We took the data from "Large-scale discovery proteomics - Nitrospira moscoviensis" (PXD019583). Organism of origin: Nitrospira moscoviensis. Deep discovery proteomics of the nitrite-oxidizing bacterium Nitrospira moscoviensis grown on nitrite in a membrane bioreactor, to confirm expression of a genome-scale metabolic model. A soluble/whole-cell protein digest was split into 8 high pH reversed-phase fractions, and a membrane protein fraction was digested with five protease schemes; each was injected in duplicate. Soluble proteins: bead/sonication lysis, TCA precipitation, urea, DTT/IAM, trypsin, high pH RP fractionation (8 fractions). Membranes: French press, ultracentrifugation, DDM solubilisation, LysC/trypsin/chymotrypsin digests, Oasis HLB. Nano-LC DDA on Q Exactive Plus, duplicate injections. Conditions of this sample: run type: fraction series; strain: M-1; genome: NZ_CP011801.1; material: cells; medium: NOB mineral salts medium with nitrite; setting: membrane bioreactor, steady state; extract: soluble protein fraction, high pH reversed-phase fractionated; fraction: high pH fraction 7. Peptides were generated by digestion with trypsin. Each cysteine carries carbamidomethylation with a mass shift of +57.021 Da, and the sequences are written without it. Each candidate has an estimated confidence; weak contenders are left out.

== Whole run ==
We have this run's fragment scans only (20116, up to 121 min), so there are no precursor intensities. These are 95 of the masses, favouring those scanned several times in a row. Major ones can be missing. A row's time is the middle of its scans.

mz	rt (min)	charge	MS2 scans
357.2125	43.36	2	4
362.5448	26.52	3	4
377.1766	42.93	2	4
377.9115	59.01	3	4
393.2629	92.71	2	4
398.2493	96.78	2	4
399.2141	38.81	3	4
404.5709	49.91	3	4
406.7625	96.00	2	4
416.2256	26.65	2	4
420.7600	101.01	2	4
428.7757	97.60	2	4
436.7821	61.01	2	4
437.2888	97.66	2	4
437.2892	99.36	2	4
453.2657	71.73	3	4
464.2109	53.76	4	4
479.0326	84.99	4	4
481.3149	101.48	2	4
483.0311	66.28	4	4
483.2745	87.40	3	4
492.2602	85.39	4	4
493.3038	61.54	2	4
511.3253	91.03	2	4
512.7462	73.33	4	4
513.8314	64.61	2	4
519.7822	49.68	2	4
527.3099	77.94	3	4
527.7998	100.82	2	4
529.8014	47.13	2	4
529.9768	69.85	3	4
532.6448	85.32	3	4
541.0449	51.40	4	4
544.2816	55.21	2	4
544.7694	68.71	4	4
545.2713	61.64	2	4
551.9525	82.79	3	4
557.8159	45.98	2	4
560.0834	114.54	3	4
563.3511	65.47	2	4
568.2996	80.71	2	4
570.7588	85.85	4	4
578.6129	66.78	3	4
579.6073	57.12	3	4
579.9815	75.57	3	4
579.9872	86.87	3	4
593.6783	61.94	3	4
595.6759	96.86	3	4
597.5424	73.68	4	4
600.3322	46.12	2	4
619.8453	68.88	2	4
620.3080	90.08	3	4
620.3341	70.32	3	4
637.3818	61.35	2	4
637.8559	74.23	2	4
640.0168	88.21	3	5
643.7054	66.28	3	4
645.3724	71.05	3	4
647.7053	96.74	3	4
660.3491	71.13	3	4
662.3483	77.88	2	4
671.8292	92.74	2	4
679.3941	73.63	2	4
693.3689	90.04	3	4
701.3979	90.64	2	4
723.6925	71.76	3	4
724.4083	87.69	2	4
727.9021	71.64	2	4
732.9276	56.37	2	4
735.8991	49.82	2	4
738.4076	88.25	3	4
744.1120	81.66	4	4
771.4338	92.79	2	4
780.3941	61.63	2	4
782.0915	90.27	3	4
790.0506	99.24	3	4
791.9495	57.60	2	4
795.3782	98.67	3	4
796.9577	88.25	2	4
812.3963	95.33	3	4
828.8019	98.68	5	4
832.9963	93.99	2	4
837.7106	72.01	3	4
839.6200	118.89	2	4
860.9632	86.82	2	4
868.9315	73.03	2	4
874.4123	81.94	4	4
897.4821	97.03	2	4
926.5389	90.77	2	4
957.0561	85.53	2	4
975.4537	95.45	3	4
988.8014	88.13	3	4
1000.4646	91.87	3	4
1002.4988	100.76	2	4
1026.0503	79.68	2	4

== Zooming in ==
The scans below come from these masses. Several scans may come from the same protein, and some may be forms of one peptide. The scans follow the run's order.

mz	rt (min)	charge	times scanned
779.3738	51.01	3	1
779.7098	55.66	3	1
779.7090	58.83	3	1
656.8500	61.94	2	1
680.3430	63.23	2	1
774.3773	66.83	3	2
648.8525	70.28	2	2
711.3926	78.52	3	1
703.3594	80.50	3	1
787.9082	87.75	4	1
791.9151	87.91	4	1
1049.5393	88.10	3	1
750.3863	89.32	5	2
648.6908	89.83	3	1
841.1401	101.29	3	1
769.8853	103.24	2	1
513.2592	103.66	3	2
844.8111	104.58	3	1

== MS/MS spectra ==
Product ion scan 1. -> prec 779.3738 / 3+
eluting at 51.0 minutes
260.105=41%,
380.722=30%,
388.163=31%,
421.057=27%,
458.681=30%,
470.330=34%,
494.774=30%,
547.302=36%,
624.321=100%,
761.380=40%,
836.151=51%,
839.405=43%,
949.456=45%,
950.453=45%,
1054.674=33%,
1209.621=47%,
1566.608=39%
Proposed peptides: {"MQQLSAGGGPAEFLSTHPGHGTR": "probable"}
Marked peaks:
260.105=41% b(2),
380.722=30% ?,
388.163=31% b(3),
421.057=27% ?,
458.681=30% ?,
470.330=34% ?,
494.774=30% ?,
547.302=36% ?,
624.321=100% y(6),
761.380=40% y(7),
836.151=51% ?,
839.405=43% y(17)++,
949.456=45% y(9),
950.453=45% y(9) iso1,
1054.674=33% ?,
1209.621=47% ?,
1566.608=39% ?

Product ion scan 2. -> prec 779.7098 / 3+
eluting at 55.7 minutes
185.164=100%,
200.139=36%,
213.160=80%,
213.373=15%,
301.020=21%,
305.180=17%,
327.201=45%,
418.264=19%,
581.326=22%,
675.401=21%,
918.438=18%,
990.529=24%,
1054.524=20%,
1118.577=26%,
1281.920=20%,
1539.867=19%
Proposed peptides: {"IVNISSDGTHMGAPGM[+15.9949]TAYLGTK": "probable"}
Marked peaks:
185.164=100% a(2),
200.139=36% ?,
213.160=80% b(2),
213.373=15% ?,
301.020=21% ?,
305.180=17% y(3),
327.201=45% b(3),
418.264=19% y(4),
581.326=22% y(5),
675.401=21% ?,
918.438=18% ?,
990.529=24% ?,
1054.524=20% y(10),
1118.577=26% y(12)-CH4SO,
1281.920=20% ?,
1539.867=19% ?

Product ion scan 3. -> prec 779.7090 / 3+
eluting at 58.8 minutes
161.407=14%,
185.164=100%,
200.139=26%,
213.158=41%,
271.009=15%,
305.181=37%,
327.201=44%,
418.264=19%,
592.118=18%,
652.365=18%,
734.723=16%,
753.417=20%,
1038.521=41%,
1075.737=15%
Same precursor as scan 2, but 3 min later. A modification may sit on another residue here, which would move the fragments between the two sites. Shared peaks include that scan's b(2), b(3), y(3) and y(4).
Proposed peptides: {"IVNISSDGTHM[+15.9949]GAPGMTAYLGTK": "probable"}
Marked peaks:
161.407=14% ?,
185.164=100% a(2),
200.139=26% ?,
213.158=41% b(2),
271.009=15% ?,
305.181=37% y(3),
327.201=44% b(3),
418.264=19% y(4),
592.118=18% ?,
652.365=18% y(6),
734.723=16% ?,
753.417=20% y(7),
1038.521=41% y(10),
1075.737=15% ?

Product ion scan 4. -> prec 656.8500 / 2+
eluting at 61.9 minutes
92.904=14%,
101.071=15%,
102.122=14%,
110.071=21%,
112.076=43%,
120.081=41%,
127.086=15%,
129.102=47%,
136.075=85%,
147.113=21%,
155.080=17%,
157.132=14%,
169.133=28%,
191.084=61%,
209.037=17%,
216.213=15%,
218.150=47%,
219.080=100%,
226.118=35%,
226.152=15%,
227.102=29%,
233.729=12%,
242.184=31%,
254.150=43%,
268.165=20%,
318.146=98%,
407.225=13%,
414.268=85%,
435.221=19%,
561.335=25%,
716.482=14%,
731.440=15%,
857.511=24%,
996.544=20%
Proposed peptides: {"M[+15.9949]AVYTGIFPVAK": "confident"}
Marked peaks:
92.904=14% ?,
101.071=15% ?,
102.122=14% ?,
110.071=21% ?,
112.076=43% ?,
120.081=41% F immonium,
127.086=15% ?,
129.102=47% y(1)-H2O,
136.075=85% Y immonium,
147.113=21% y(1),
155.080=17% b(2)-CH4SO,
157.132=14% ?,
169.133=28% ?,
191.084=61% a(2),
209.037=17% ?,
216.213=15% ?,
218.150=47% y(2),
219.080=100% b(2),
226.118=35% ?,
226.152=15% ?,
227.102=29% ?,
233.729=12% ?,
242.184=31% ?,
254.150=43% b(3)-CH4SO,
268.165=20% int PVA,
318.146=98% b(3),
407.225=13% ?,
414.268=85% y(4),
435.221=19% int AVYT,
561.335=25% y(5),
716.482=14% ?,
731.440=15% y(7),
857.511=24% ?,
996.544=20% ?

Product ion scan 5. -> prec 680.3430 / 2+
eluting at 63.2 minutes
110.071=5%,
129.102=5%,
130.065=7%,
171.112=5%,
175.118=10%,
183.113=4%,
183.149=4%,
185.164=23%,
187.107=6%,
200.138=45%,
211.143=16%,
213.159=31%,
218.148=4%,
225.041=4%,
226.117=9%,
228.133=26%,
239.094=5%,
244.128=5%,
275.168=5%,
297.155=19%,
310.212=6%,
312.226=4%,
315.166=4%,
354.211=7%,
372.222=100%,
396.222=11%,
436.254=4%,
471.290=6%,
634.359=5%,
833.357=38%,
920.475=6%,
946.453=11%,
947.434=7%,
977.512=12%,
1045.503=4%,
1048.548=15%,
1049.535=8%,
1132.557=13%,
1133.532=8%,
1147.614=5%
Proposed peptides: {"NISVLPAGSWCR": "probable"}
Marked peaks:
110.071=5% ?,
129.102=5% ?,
130.065=7% ?,
171.112=5% ?,
175.118=10% y(1),
183.113=4% ?,
183.149=4% ?,
185.164=23% ?,
187.107=6% ?,
200.138=45% a(2),
211.143=16% ?,
213.159=31% ?,
218.148=4% ?,
225.041=4% ?,
226.117=9% int PAG,
228.133=26% b(2),
239.094=5% ?,
244.128=5% ?,
275.168=5% ?,
297.155=19% b(3)-H2O,
310.212=6% int VLP,
312.226=4% ?,
315.166=4% b(3),
354.211=7% ?,
372.222=100% ?,
396.222=11% b(4)-H2O,
436.254=4% ?,
471.290=6% ?,
634.359=5% ?,
833.357=38% y(7),
920.475=6% ?,
946.453=11% y(8),
947.434=7% ?,
977.512=12% ?,
1045.503=4% ?,
1048.548=15% ?,
1049.535=8% ?,
1132.557=13% y(10),
1133.532=8% ?,
1147.614=5% ?
Further peaks fit a co-eluting peptide: VLVAGSGAAAFLQR/2 at m/z 680.39, with b(2) 213.159, b(3) 312.226, y(10) 977.512, y(11) 1048.548, y(12) 1147.614

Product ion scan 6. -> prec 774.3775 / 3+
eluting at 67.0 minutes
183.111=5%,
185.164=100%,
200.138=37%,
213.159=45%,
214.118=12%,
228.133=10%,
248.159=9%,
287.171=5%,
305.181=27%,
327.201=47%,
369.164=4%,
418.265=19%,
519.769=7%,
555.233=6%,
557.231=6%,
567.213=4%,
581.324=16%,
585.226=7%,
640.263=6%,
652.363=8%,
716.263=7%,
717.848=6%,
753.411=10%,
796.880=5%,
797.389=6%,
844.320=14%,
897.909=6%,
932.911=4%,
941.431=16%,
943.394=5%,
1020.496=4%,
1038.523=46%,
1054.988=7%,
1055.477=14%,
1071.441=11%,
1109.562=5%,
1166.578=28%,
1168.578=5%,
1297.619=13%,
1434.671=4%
Compared with scan 3, the neutral mass is about 15.99 Da lighter. The peaks in common include that scan's b(2), b(3), y(3), y(4), y(6), y(7) and y(10).
Proposed peptides: {"IVNISSDGTHMGAPGMTAYLGTK": "confident"}
Marked peaks:
183.111=5% ?,
185.164=100% a(2),
200.138=37% int NI-CO,
213.159=45% b(2),
214.118=12% int VN,
228.133=10% int NI,
248.159=9% y(2),
287.171=5% y(3)-H2O,
305.181=27% y(3),
327.201=47% b(3),
369.164=4% ?,
418.265=19% y(4),
519.769=7% y(10)++,
555.233=6% ?,
557.231=6% ?,
567.213=4% ?,
581.324=16% y(5),
585.226=7% ?,
640.263=6% ?,
652.363=8% y(6),
716.263=7% ?,
717.848=6% y(14)++,
753.411=10% y(7),
796.880=5% y(16)++,
797.389=6% y(16)++ iso1,
844.320=14% ?,
897.909=6% y(18)++,
932.911=4% y(19)-NH3++,
941.431=16% y(19)++,
943.394=5% ?,
1020.496=4% ?,
1038.523=46% y(10),
1054.988=7% y(21)++,
1055.477=14% ?,
1071.441=11% ?,
1109.562=5% y(11),
1166.578=28% y(12),
1168.578=5% ?,
1297.619=13% y(13),
1434.671=4% y(14)

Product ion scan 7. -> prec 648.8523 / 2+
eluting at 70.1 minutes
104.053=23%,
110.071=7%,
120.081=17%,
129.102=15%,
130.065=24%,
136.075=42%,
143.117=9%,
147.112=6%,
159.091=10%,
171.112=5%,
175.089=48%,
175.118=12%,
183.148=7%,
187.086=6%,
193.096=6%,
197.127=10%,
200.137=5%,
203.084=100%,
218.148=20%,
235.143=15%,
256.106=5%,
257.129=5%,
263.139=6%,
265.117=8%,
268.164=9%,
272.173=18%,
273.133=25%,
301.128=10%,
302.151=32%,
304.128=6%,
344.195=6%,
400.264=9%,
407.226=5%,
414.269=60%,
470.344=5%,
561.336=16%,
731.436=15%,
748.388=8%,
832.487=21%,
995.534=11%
Compared with scan 4, this peptide measures about 16.00 Da lighter. Shared peaks include scan 4's y(1), y(2), y(4), y(5) and y(7). Shifted by that mass: that scan's b(2) to 203.084, b(3) to 302.151.
Proposed peptides: {"MAVYTGIFPVAK": "confident"}
Marked peaks:
104.053=23% M immonium,
110.071=7% ?,
120.081=17% F immonium,
129.102=15% y(1)-H2O,
130.065=24% ?,
136.075=42% Y immonium,
143.117=9% int AV-CO,
147.112=6% y(1),
159.091=10% ?,
171.112=5% int AV,
175.089=48% a(2),
175.118=12% ?,
183.148=7% ?,
187.086=6% ?,
193.096=6% ?,
197.127=10% int PV,
200.137=5% y(2)-H2O,
203.084=100% b(2),
218.148=20% y(2),
235.143=15% int VY-CO,
256.106=5% ?,
257.129=5% ?,
263.139=6% int VY,
265.117=8% int YT,
268.164=9% int PVA,
272.173=18% ?,
273.133=25% ?,
301.128=10% ?,
302.151=32% b(3),
304.128=6% ?,
344.195=6% int FPV,
400.264=9% ?,
407.226=5% ?,
414.269=60% y(4),
470.344=5% ?,
561.336=16% y(5),
731.436=15% y(7),
748.388=8% ?,
832.487=21% y(8),
995.534=11% ?

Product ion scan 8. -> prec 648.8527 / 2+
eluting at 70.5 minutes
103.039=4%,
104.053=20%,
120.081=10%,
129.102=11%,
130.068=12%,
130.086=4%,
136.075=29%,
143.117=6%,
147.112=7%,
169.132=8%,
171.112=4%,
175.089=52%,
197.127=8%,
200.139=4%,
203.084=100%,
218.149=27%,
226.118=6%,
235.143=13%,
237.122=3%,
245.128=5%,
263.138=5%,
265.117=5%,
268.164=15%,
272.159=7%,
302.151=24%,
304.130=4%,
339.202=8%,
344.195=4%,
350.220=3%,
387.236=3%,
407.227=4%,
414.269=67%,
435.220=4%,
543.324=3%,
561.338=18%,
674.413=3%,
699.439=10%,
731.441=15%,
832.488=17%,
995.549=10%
Same precursor as scan 7 and at about the same time. Recurring here: scan 7's b(2), b(3), y(1), y(2), y(4), y(5), y(7) and y(8).
Proposed peptides: {"MAVYTGIFPVAK": "confident"}
Marked peaks:
103.039=4% ?,
104.053=20% M immonium,
120.081=10% F immonium,
129.102=11% y(1)-H2O,
130.068=12% ?,
130.086=4% y(1)-NH3,
136.075=29% Y immonium,
143.117=6% int AV-CO,
147.112=7% y(1),
169.132=8% int PV-CO,
171.112=4% int AV,
175.089=52% a(2),
197.127=8% int PV,
200.139=4% y(2)-H2O,
203.084=100% b(2),
218.149=27% y(2),
226.118=6% ?,
235.143=13% int VY-CO,
237.122=3% int YT-CO,
245.128=5% int FP,
263.138=5% int VY,
265.117=5% int YT,
268.164=15% int PVA,
272.159=7% int TGI,
302.151=24% b(3),
304.130=4% ?,
339.202=8% ?,
344.195=4% int FPV,
350.220=3% ?,
387.236=3% ?,
407.227=4% ?,
414.269=67% y(4),
435.220=4% int AVYT,
543.324=3% ?,
561.338=18% y(5),
674.413=3% y(6),
699.439=10% ?,
731.441=15% y(7),
832.488=17% y(8),
995.549=10% y(9)

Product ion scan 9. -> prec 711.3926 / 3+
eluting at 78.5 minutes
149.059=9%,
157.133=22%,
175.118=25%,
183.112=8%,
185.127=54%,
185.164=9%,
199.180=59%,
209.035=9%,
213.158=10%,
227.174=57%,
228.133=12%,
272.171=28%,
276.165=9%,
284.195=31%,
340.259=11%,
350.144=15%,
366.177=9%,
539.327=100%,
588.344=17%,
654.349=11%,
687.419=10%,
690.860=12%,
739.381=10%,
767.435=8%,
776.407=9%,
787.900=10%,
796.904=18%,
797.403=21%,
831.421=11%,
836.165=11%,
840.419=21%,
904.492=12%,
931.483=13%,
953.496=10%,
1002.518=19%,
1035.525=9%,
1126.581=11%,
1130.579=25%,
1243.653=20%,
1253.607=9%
Proposed peptides: {"ILLLSPDHLQADEVTGAIAR": "confident"}
Marked peaks:
149.059=9% ?,
157.133=22% ?,
175.118=25% y(1),
183.112=8% ?,
185.127=54% ?,
185.164=9% ?,
199.180=59% a(2),
209.035=9% ?,
213.158=10% ?,
227.174=57% b(2),
228.133=12% ?,
272.171=28% ?,
276.165=9% ?,
284.195=31% ?,
340.259=11% b(3),
350.144=15% int PDH,
366.177=9% int DHL,
539.327=100% ?,
588.344=17% y(6),
654.349=11% ?,
687.419=10% y(7),
690.860=12% y(13)++,
739.381=10% ?,
767.435=8% ?,
776.407=9% ?,
787.900=10% y(15)-H2O++,
796.904=18% y(15)++,
797.403=21% y(15)++ iso1,
831.421=11% y(16)-H2O++,
836.165=11% ?,
840.419=21% y(16)++,
904.492=12% ?,
931.483=13% y(9),
953.496=10% y(18)++,
1002.518=19% y(10),
1035.525=9% ?,
1126.581=11% ?,
1130.579=25% y(11),
1243.653=20% y(12),
1253.607=9% ?
Further peaks fit a co-eluting peptide: LAVLANGQLSMMHIDPAVPR/3 at m/z 711.71, with b(2) 185.127, y(2) 272.171, b(3) 284.195, y(5) 539.327, b(8) 767.435, y(8) 904.492, y(11) 1253.607

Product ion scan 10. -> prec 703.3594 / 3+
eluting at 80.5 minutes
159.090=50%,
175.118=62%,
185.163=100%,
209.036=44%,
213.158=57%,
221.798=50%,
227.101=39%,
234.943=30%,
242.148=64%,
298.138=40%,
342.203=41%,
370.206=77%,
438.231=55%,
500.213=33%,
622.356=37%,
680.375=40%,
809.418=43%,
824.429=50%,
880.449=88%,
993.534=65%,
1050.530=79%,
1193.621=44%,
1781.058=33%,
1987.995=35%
Proposed peptides: {"IQQLKEWMPEAMAIYQK as its M+1 isotope": "probable"}
Marked peaks:
159.090=50% W immonium,
175.118=62% ?,
185.163=100% ?,
209.036=44% ?,
213.158=57% ?,
221.798=50% ?,
227.101=39% ?,
234.943=30% ?,
242.148=64% b(2),
298.138=40% int PEA,
342.203=41% ?,
370.206=77% b(3),
438.231=55% y(3),
500.213=33% int PEAMA,
622.356=37% y(5),
680.375=40% ?,
809.418=43% ?,
824.429=50% y(7),
880.449=88% ?,
993.534=65% ?,
1050.530=79% y(9),
1193.621=44% ?,
1781.058=33% ?,
1987.995=35% ?

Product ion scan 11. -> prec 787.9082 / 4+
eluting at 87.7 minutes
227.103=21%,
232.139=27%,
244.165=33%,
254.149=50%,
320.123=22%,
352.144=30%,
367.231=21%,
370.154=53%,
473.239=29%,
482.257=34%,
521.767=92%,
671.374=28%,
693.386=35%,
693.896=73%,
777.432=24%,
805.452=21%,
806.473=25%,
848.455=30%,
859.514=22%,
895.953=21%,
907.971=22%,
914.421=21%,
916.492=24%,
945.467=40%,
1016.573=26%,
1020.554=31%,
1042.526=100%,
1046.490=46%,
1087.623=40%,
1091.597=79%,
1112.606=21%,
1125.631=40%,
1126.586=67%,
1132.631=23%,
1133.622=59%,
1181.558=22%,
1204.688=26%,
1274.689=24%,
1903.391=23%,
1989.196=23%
Proposed peptides: {"LLAPHGITVNAVSPGFIDSGSAPPEELAGMAK as its M+2 isotope": "possible"}
Marked peaks:
227.103=21% ?,
232.139=27% ?,
244.165=33% ?,
254.149=50% ?,
320.123=22% ?,
352.144=30% ?,
367.231=21% ?,
370.154=53% ?,
473.239=29% y(9)++,
482.257=34% ?,
521.767=92% y(10)++,
671.374=28% ?,
693.386=35% ?,
693.896=73% ?,
777.432=24% ?,
805.452=21% ?,
806.473=25% ?,
848.455=30% ?,
859.514=22% ?,
895.953=21% ?,
907.971=22% ?,
914.421=21% ?,
916.492=24% ?,
945.467=40% y(9),
1016.573=26% b(10),
1020.554=31% ?,
1042.526=100% y(10),
1046.490=46% ?,
1087.623=40% b(11),
1091.597=79% ?,
1112.606=21% ?,
1125.631=40% ?,
1126.586=67% ?,
1132.631=23% ?,
1133.622=59% ?,
1181.558=22% ?,
1204.688=26% ?,
1274.689=24% ?,
1903.391=23% ?,
1989.196=23% ?

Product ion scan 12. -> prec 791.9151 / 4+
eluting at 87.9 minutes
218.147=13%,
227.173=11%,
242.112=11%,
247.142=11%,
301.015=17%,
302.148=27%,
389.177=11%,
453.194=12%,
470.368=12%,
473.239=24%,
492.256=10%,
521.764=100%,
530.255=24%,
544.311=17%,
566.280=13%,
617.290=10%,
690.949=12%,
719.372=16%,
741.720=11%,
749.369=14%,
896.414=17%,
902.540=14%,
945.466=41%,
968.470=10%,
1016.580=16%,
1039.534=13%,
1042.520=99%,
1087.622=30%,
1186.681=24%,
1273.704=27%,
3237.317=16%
Proposed peptides: {"LLAPHGITVNAVSP[+15.9949]GFIDSGSAPPEELAGMAK as its M+2 isotope": "probable"}
Marked peaks:
218.147=13% y(2),
227.173=11% b(2),
242.112=11% ?,
247.142=11% ?,
301.015=17% ?,
302.148=27% ?,
389.177=11% y(4)-NH3,
453.194=12% int PPEE,
470.368=12% ?,
473.239=24% y(9)++,
492.256=10% ?,
521.764=100% y(10)++,
530.255=24% ?,
544.311=17% b(11)++,
566.280=13% int PPEEL,
617.290=10% ?,
690.949=12% ?,
719.372=16% y(7),
741.720=11% ?,
749.369=14% ?,
896.414=17% ?,
902.540=14% b(9),
945.466=41% y(9),
968.470=10% ?,
1016.580=16% b(10),
1039.534=13% ?,
1042.520=99% y(10),
1087.622=30% b(11),
1186.681=24% b(12),
1273.704=27% b(13),
3237.317=16% ?

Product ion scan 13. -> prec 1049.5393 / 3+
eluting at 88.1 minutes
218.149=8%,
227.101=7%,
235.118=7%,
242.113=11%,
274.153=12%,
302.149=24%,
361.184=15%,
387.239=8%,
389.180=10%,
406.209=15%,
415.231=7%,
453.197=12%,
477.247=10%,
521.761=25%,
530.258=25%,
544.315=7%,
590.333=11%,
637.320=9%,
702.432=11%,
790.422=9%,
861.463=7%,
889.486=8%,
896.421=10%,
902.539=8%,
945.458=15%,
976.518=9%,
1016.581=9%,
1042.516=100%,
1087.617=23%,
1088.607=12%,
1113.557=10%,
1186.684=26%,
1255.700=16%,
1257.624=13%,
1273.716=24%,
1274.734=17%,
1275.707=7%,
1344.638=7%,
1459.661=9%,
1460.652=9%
Proposed peptides: {"LLAPHGITVNAVSPGFIDSGSAPPEELAGMAK": "confident"}
Marked peaks:
218.149=8% y(2),
227.101=7% int PE,
235.118=7% int PH,
242.113=11% int SPG,
274.153=12% ?,
302.149=24% int PGF,
361.184=15% ?,
387.239=8% ?,
389.180=10% y(4)-NH3,
406.209=15% y(4),
415.231=7% int PGFI,
453.197=12% int PPEE,
477.247=10% y(5),
521.761=25% y(10)++,
530.258=25% int PGFID,
544.315=7% b(11)++,
590.333=11% y(6),
637.320=9% ?,
702.432=11% b(7),
790.422=9% ?,
861.463=7% ?,
889.486=8% ?,
896.421=10% ?,
902.539=8% b(9),
945.458=15% y(9),
976.518=9% ?,
1016.581=9% b(10),
1042.516=100% y(10),
1087.617=23% b(11),
1088.607=12% ?,
1113.557=10% y(11),
1186.684=26% b(12),
1255.700=16% b(13)-H2O,
1257.624=13% ?,
1273.716=24% b(13),
1274.734=17% ?,
1275.707=7% ?,
1344.638=7% y(14),
1459.661=9% y(15),
1460.652=9% y(15) iso1

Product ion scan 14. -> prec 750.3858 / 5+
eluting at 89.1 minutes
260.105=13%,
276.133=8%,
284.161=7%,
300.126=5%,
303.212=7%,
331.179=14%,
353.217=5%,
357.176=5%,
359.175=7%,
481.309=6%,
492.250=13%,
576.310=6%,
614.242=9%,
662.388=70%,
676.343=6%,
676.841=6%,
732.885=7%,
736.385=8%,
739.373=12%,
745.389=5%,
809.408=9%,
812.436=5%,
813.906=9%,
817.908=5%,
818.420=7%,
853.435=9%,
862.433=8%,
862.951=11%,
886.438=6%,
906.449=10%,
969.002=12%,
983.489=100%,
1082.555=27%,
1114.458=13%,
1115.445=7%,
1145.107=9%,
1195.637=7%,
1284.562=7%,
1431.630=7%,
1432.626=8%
Proposed peptides: unknown

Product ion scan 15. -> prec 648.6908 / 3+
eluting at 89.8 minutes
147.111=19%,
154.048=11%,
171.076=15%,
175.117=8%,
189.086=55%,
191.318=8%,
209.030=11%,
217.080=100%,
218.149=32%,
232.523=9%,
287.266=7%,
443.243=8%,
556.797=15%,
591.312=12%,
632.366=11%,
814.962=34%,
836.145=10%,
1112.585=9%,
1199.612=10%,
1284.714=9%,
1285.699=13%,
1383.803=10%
Proposed peptides: {"SEVPCRPLFLLDSLVAK": "probable"}
Marked peaks:
147.111=19% y(1),
154.048=11% ?,
171.076=15% ?,
175.117=8% ?,
189.086=55% a(2),
191.318=8% ?,
209.030=11% ?,
217.080=100% b(2),
218.149=32% y(2),
232.523=9% ?,
287.266=7% ?,
443.243=8% ?,
556.797=15% ?,
591.312=12% b(10)-H2O++,
632.366=11% y(6),
814.962=34% y(14)++,
836.145=10% ?,
1112.585=9% ?,
1199.612=10% b(10),
1284.714=9% ?,
1285.699=13% ?,
1383.803=10% ?

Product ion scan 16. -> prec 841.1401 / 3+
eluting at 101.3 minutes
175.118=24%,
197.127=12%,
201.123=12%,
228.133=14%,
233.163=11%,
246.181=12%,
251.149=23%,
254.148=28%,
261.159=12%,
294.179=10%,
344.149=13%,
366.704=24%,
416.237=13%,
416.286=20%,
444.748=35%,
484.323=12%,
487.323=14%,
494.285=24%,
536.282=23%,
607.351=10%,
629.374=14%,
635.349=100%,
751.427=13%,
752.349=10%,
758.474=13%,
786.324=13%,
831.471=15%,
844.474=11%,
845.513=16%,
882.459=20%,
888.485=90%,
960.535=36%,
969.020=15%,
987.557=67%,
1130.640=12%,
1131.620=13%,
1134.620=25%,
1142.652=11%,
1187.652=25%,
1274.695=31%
Proposed peptides: {"HLVADVPVGVFLSGGIDSGTLAGLVK": "probable"}
Marked peaks:
175.118=24% ?,
197.127=12% int VP,
201.123=12% int LS,
228.133=14% int GGI,
233.163=11% int FL-CO,
246.181=12% y(2),
251.149=23% b(2),
254.148=28% int PVG,
261.159=12% int FL,
294.179=10% ?,
344.149=13% ?,
366.704=24% b(7)++,
416.237=13% b(8)++,
416.286=20% y(4),
444.748=35% b(9)++,
484.323=12% ?,
487.323=14% y(5),
494.285=24% b(10)++,
536.282=23% b(5),
607.351=10% a(6),
629.374=14% ?,
635.349=100% b(6),
751.427=13% ?,
752.349=10% ?,
758.474=13% y(8),
786.324=13% ?,
831.471=15% b(8),
844.474=11% ?,
845.513=16% y(9),
882.459=20% b(18)++,
888.485=90% b(9),
960.535=36% y(10),
969.020=15% ?,
987.557=67% b(10),
1130.640=12% y(12),
1131.620=13% ?,
1134.620=25% b(11),
1142.652=11% ?,
1187.652=25% y(13),
1274.695=31% y(14)

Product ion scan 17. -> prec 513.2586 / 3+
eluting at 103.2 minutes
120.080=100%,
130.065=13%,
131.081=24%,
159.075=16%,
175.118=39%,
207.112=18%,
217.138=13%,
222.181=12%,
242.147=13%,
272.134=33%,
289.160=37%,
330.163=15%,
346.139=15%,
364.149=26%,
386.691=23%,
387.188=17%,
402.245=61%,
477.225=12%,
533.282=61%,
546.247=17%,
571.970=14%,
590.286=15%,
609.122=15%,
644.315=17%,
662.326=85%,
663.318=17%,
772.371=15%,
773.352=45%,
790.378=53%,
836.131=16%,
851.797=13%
Proposed peptides: {"ASFTDLIQEMINR": "confident"}
Marked peaks:
120.080=100% F immonium,
130.065=13% ?,
131.081=24% a(2),
159.075=16% b(2),
175.118=39% y(1),
207.112=18% ?,
217.138=13% ?,
222.181=12% ?,
242.147=13% int IQ,
272.134=33% y(2)-NH3,
289.160=37% y(2),
330.163=15% int TDL,
346.139=15% int FTD-H2O,
364.149=26% int FTD,
386.691=23% y(6)-H2O++,
387.188=17% ?,
402.245=61% y(3),
477.225=12% ?,
533.282=61% y(4),
546.247=17% ?,
571.970=14% ?,
590.286=15% ?,
609.122=15% ?,
644.315=17% y(5)-H2O,
662.326=85% y(5),
663.318=17% ?,
772.371=15% y(6)-H2O,
773.352=45% y(6)-NH3,
790.378=53% y(6),
836.131=16% ?,
851.797=13% ?

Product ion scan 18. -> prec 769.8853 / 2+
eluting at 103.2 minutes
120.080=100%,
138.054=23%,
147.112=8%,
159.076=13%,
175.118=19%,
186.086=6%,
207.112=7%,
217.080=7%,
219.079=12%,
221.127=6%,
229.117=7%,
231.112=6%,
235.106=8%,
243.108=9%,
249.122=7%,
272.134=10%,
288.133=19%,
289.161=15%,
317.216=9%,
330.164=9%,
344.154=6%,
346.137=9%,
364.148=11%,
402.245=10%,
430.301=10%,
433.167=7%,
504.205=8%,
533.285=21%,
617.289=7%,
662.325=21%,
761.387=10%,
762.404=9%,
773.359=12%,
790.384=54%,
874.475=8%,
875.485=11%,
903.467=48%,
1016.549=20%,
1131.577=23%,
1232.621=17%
Proposed peptides: {"ASFTDLIQEMINR as its M+1 isotope": "confident"}
Marked peaks:
120.080=100% F immonium,
138.054=23% ?,
147.112=8% ?,
159.076=13% b(2),
175.118=19% y(1),
186.086=6% ?,
207.112=7% int SF-CO,
217.080=7% int TD,
219.079=12% ?,
221.127=6% int FT-CO,
229.117=7% int DL,
231.112=6% int FT-H2O,
235.106=8% int SF,
243.108=9% ?,
249.122=7% int FT,
272.134=10% y(2)-NH3,
288.133=19% b(3)-H2O,
289.161=15% y(2),
317.216=9% ?,
330.164=9% int TDL,
344.154=6% ?,
346.137=9% int FTD-H2O,
364.148=11% int FTD,
402.245=10% y(3),
430.301=10% ?,
433.167=7% ?,
504.205=8% b(5)-H2O,
533.285=21% y(4),
617.289=7% b(6)-H2O,
662.325=21% y(5),
761.387=10% ?,
762.404=9% ?,
773.359=12% y(6)-NH3,
790.384=54% y(6),
874.475=8% ?,
875.485=11% ?,
903.467=48% y(7),
1016.549=20% y(8),
1131.577=23% y(9),
1232.621=17% y(10)

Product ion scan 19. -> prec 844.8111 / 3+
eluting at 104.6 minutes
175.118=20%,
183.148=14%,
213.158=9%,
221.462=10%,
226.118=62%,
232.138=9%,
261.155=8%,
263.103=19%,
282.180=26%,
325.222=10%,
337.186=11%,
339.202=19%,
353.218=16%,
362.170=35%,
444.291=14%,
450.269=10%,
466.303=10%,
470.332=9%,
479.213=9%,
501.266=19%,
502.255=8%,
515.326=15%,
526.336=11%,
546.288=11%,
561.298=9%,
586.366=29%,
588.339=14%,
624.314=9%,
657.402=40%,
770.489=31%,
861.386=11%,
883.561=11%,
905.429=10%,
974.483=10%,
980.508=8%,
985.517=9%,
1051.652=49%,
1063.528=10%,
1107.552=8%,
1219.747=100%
Proposed peptides: {"FDVLIADEAPQIPAPALLAAAGLVR as its M+1 isotope": "confident"}
Marked peaks:
175.118=20% y(1),
183.148=14% ?,
213.158=9% int VL,
221.462=10% ?,
226.118=62% int PQ,
232.138=9% ?,
261.155=8% ?,
263.103=19% b(2),
282.180=26% int IPA,
325.222=10% ?,
337.186=11% int PAPA,
339.202=19% int PQI,
353.218=16% int APAL,
362.170=35% b(3),
444.291=14% y(4),
450.269=10% int PAPAL,
466.303=10% int PALLA,
470.332=9% ?,
479.213=9% ?,
501.266=19% ?,
502.255=8% ?,
515.326=15% y(5),
526.336=11% y(11)++,
546.288=11% ?,
561.298=9% ?,
586.366=29% y(6),
588.339=14% b(5),
624.314=9% ?,
657.402=40% y(7),
770.489=31% y(8),
861.386=11% ?,
883.561=11% y(9),
905.429=10% ?,
974.483=10% b(9),
980.508=8% ?,
985.517=9% ?,
1051.652=49% y(11),
1063.528=10% ?,
1107.552=8% ?,
1219.747=100% y(13)

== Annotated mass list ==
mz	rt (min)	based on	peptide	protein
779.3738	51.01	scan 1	MQQLSAGGGPAEFLSTHPGHGTR	Putative Peptidase M48, Ste24p (A0A0K2G8I6)
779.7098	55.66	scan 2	IVNISSDGTHMGAPGM[+15.9949]TAYLGTK	Putative oxidoreductase (A0A0K2G7A5)
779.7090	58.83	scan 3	IVNISSDGTHM[+15.9949]GAPGMTAYLGTK	Putative oxidoreductase (A0A0K2G7A5)
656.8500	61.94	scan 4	M[+15.9949]AVYTGIFPVAK	Putative Peptidase M48, Ste24p (A0A0K2G8I6)
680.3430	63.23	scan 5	NISVLPAGSWCR	asparagine synthase (glutamine-hydrolyzing) (A0A0K2GGA1)
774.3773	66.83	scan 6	IVNISSDGTHMGAPGMTAYLGTK	Putative oxidoreductase (A0A0K2G7A5)
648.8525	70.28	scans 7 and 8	MAVYTGIFPVAK	Putative Peptidase M48, Ste24p (A0A0K2G8I6)
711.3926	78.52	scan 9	ILLLSPDHLQADEVTGAIAR	DNA2/NAM7 helicase helicase domain-containing protein (A0A0K2G6J9)
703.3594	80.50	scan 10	IQQLKEWMPEAMAIYQK as its M+1 isotope	Putative Peptidase M48, Ste24p (A0A0K2G8I6)
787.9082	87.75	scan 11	LLAPHGITVNAVSPGFIDSGSAPPEELAGMAK as its M+2 isotope (uncertain)	fabG, if the peptide is right
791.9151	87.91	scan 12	LLAPHGITVNAVSP[+15.9949]GFIDSGSAPPEELAGMAK as its M+2 isotope	fabG
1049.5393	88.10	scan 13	LLAPHGITVNAVSPGFIDSGSAPPEELAGMAK	fabG
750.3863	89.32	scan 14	unknown	-
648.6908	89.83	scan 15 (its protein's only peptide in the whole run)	SEVPCRPLFLLDSLVAK	Uncharacterized protein (A0A0K2GD88) (rests on one peptide)
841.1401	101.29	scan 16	HLVADVPVGVFLSGGIDSGTLAGLVK	asparagine synthase (glutamine-hydrolyzing) (A0A0K2GGA1)
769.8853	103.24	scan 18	ASFTDLIQEMINR as its M+1 isotope	pepM
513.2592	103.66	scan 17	ASFTDLIQEMINR	pepM
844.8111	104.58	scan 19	FDVLIADEAPQIPAPALLAAAGLVR as its M+1 isotope	DNA2/NAM7 helicase helicase domain-containing protein (A0A0K2G6J9)

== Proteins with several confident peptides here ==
- Scans 1, 4, 7, 8 and 10: 3 peptides of Putative Peptidase M48, Ste24p (NITMOv2_0851, A0A0K2G8I6). These scans cover residues 120-131 and 235-274 of its 289 residues.
- Scans 5 and 16: 2 peptides of asparagine synthase (glutamine-hydrolyzing) (NITMOv2_3492, A0A0K2GGA1). These scans cover residues 201-212 and 260-285 of its 606 residues.
- Scans 9 and 19: 2 peptides of DNA2/NAM7 helicase helicase domain-containing protein (NITMOv2_0128, A0A0K2G6J9). These scans cover residues 187-206 and 432-456 of its 485 residues.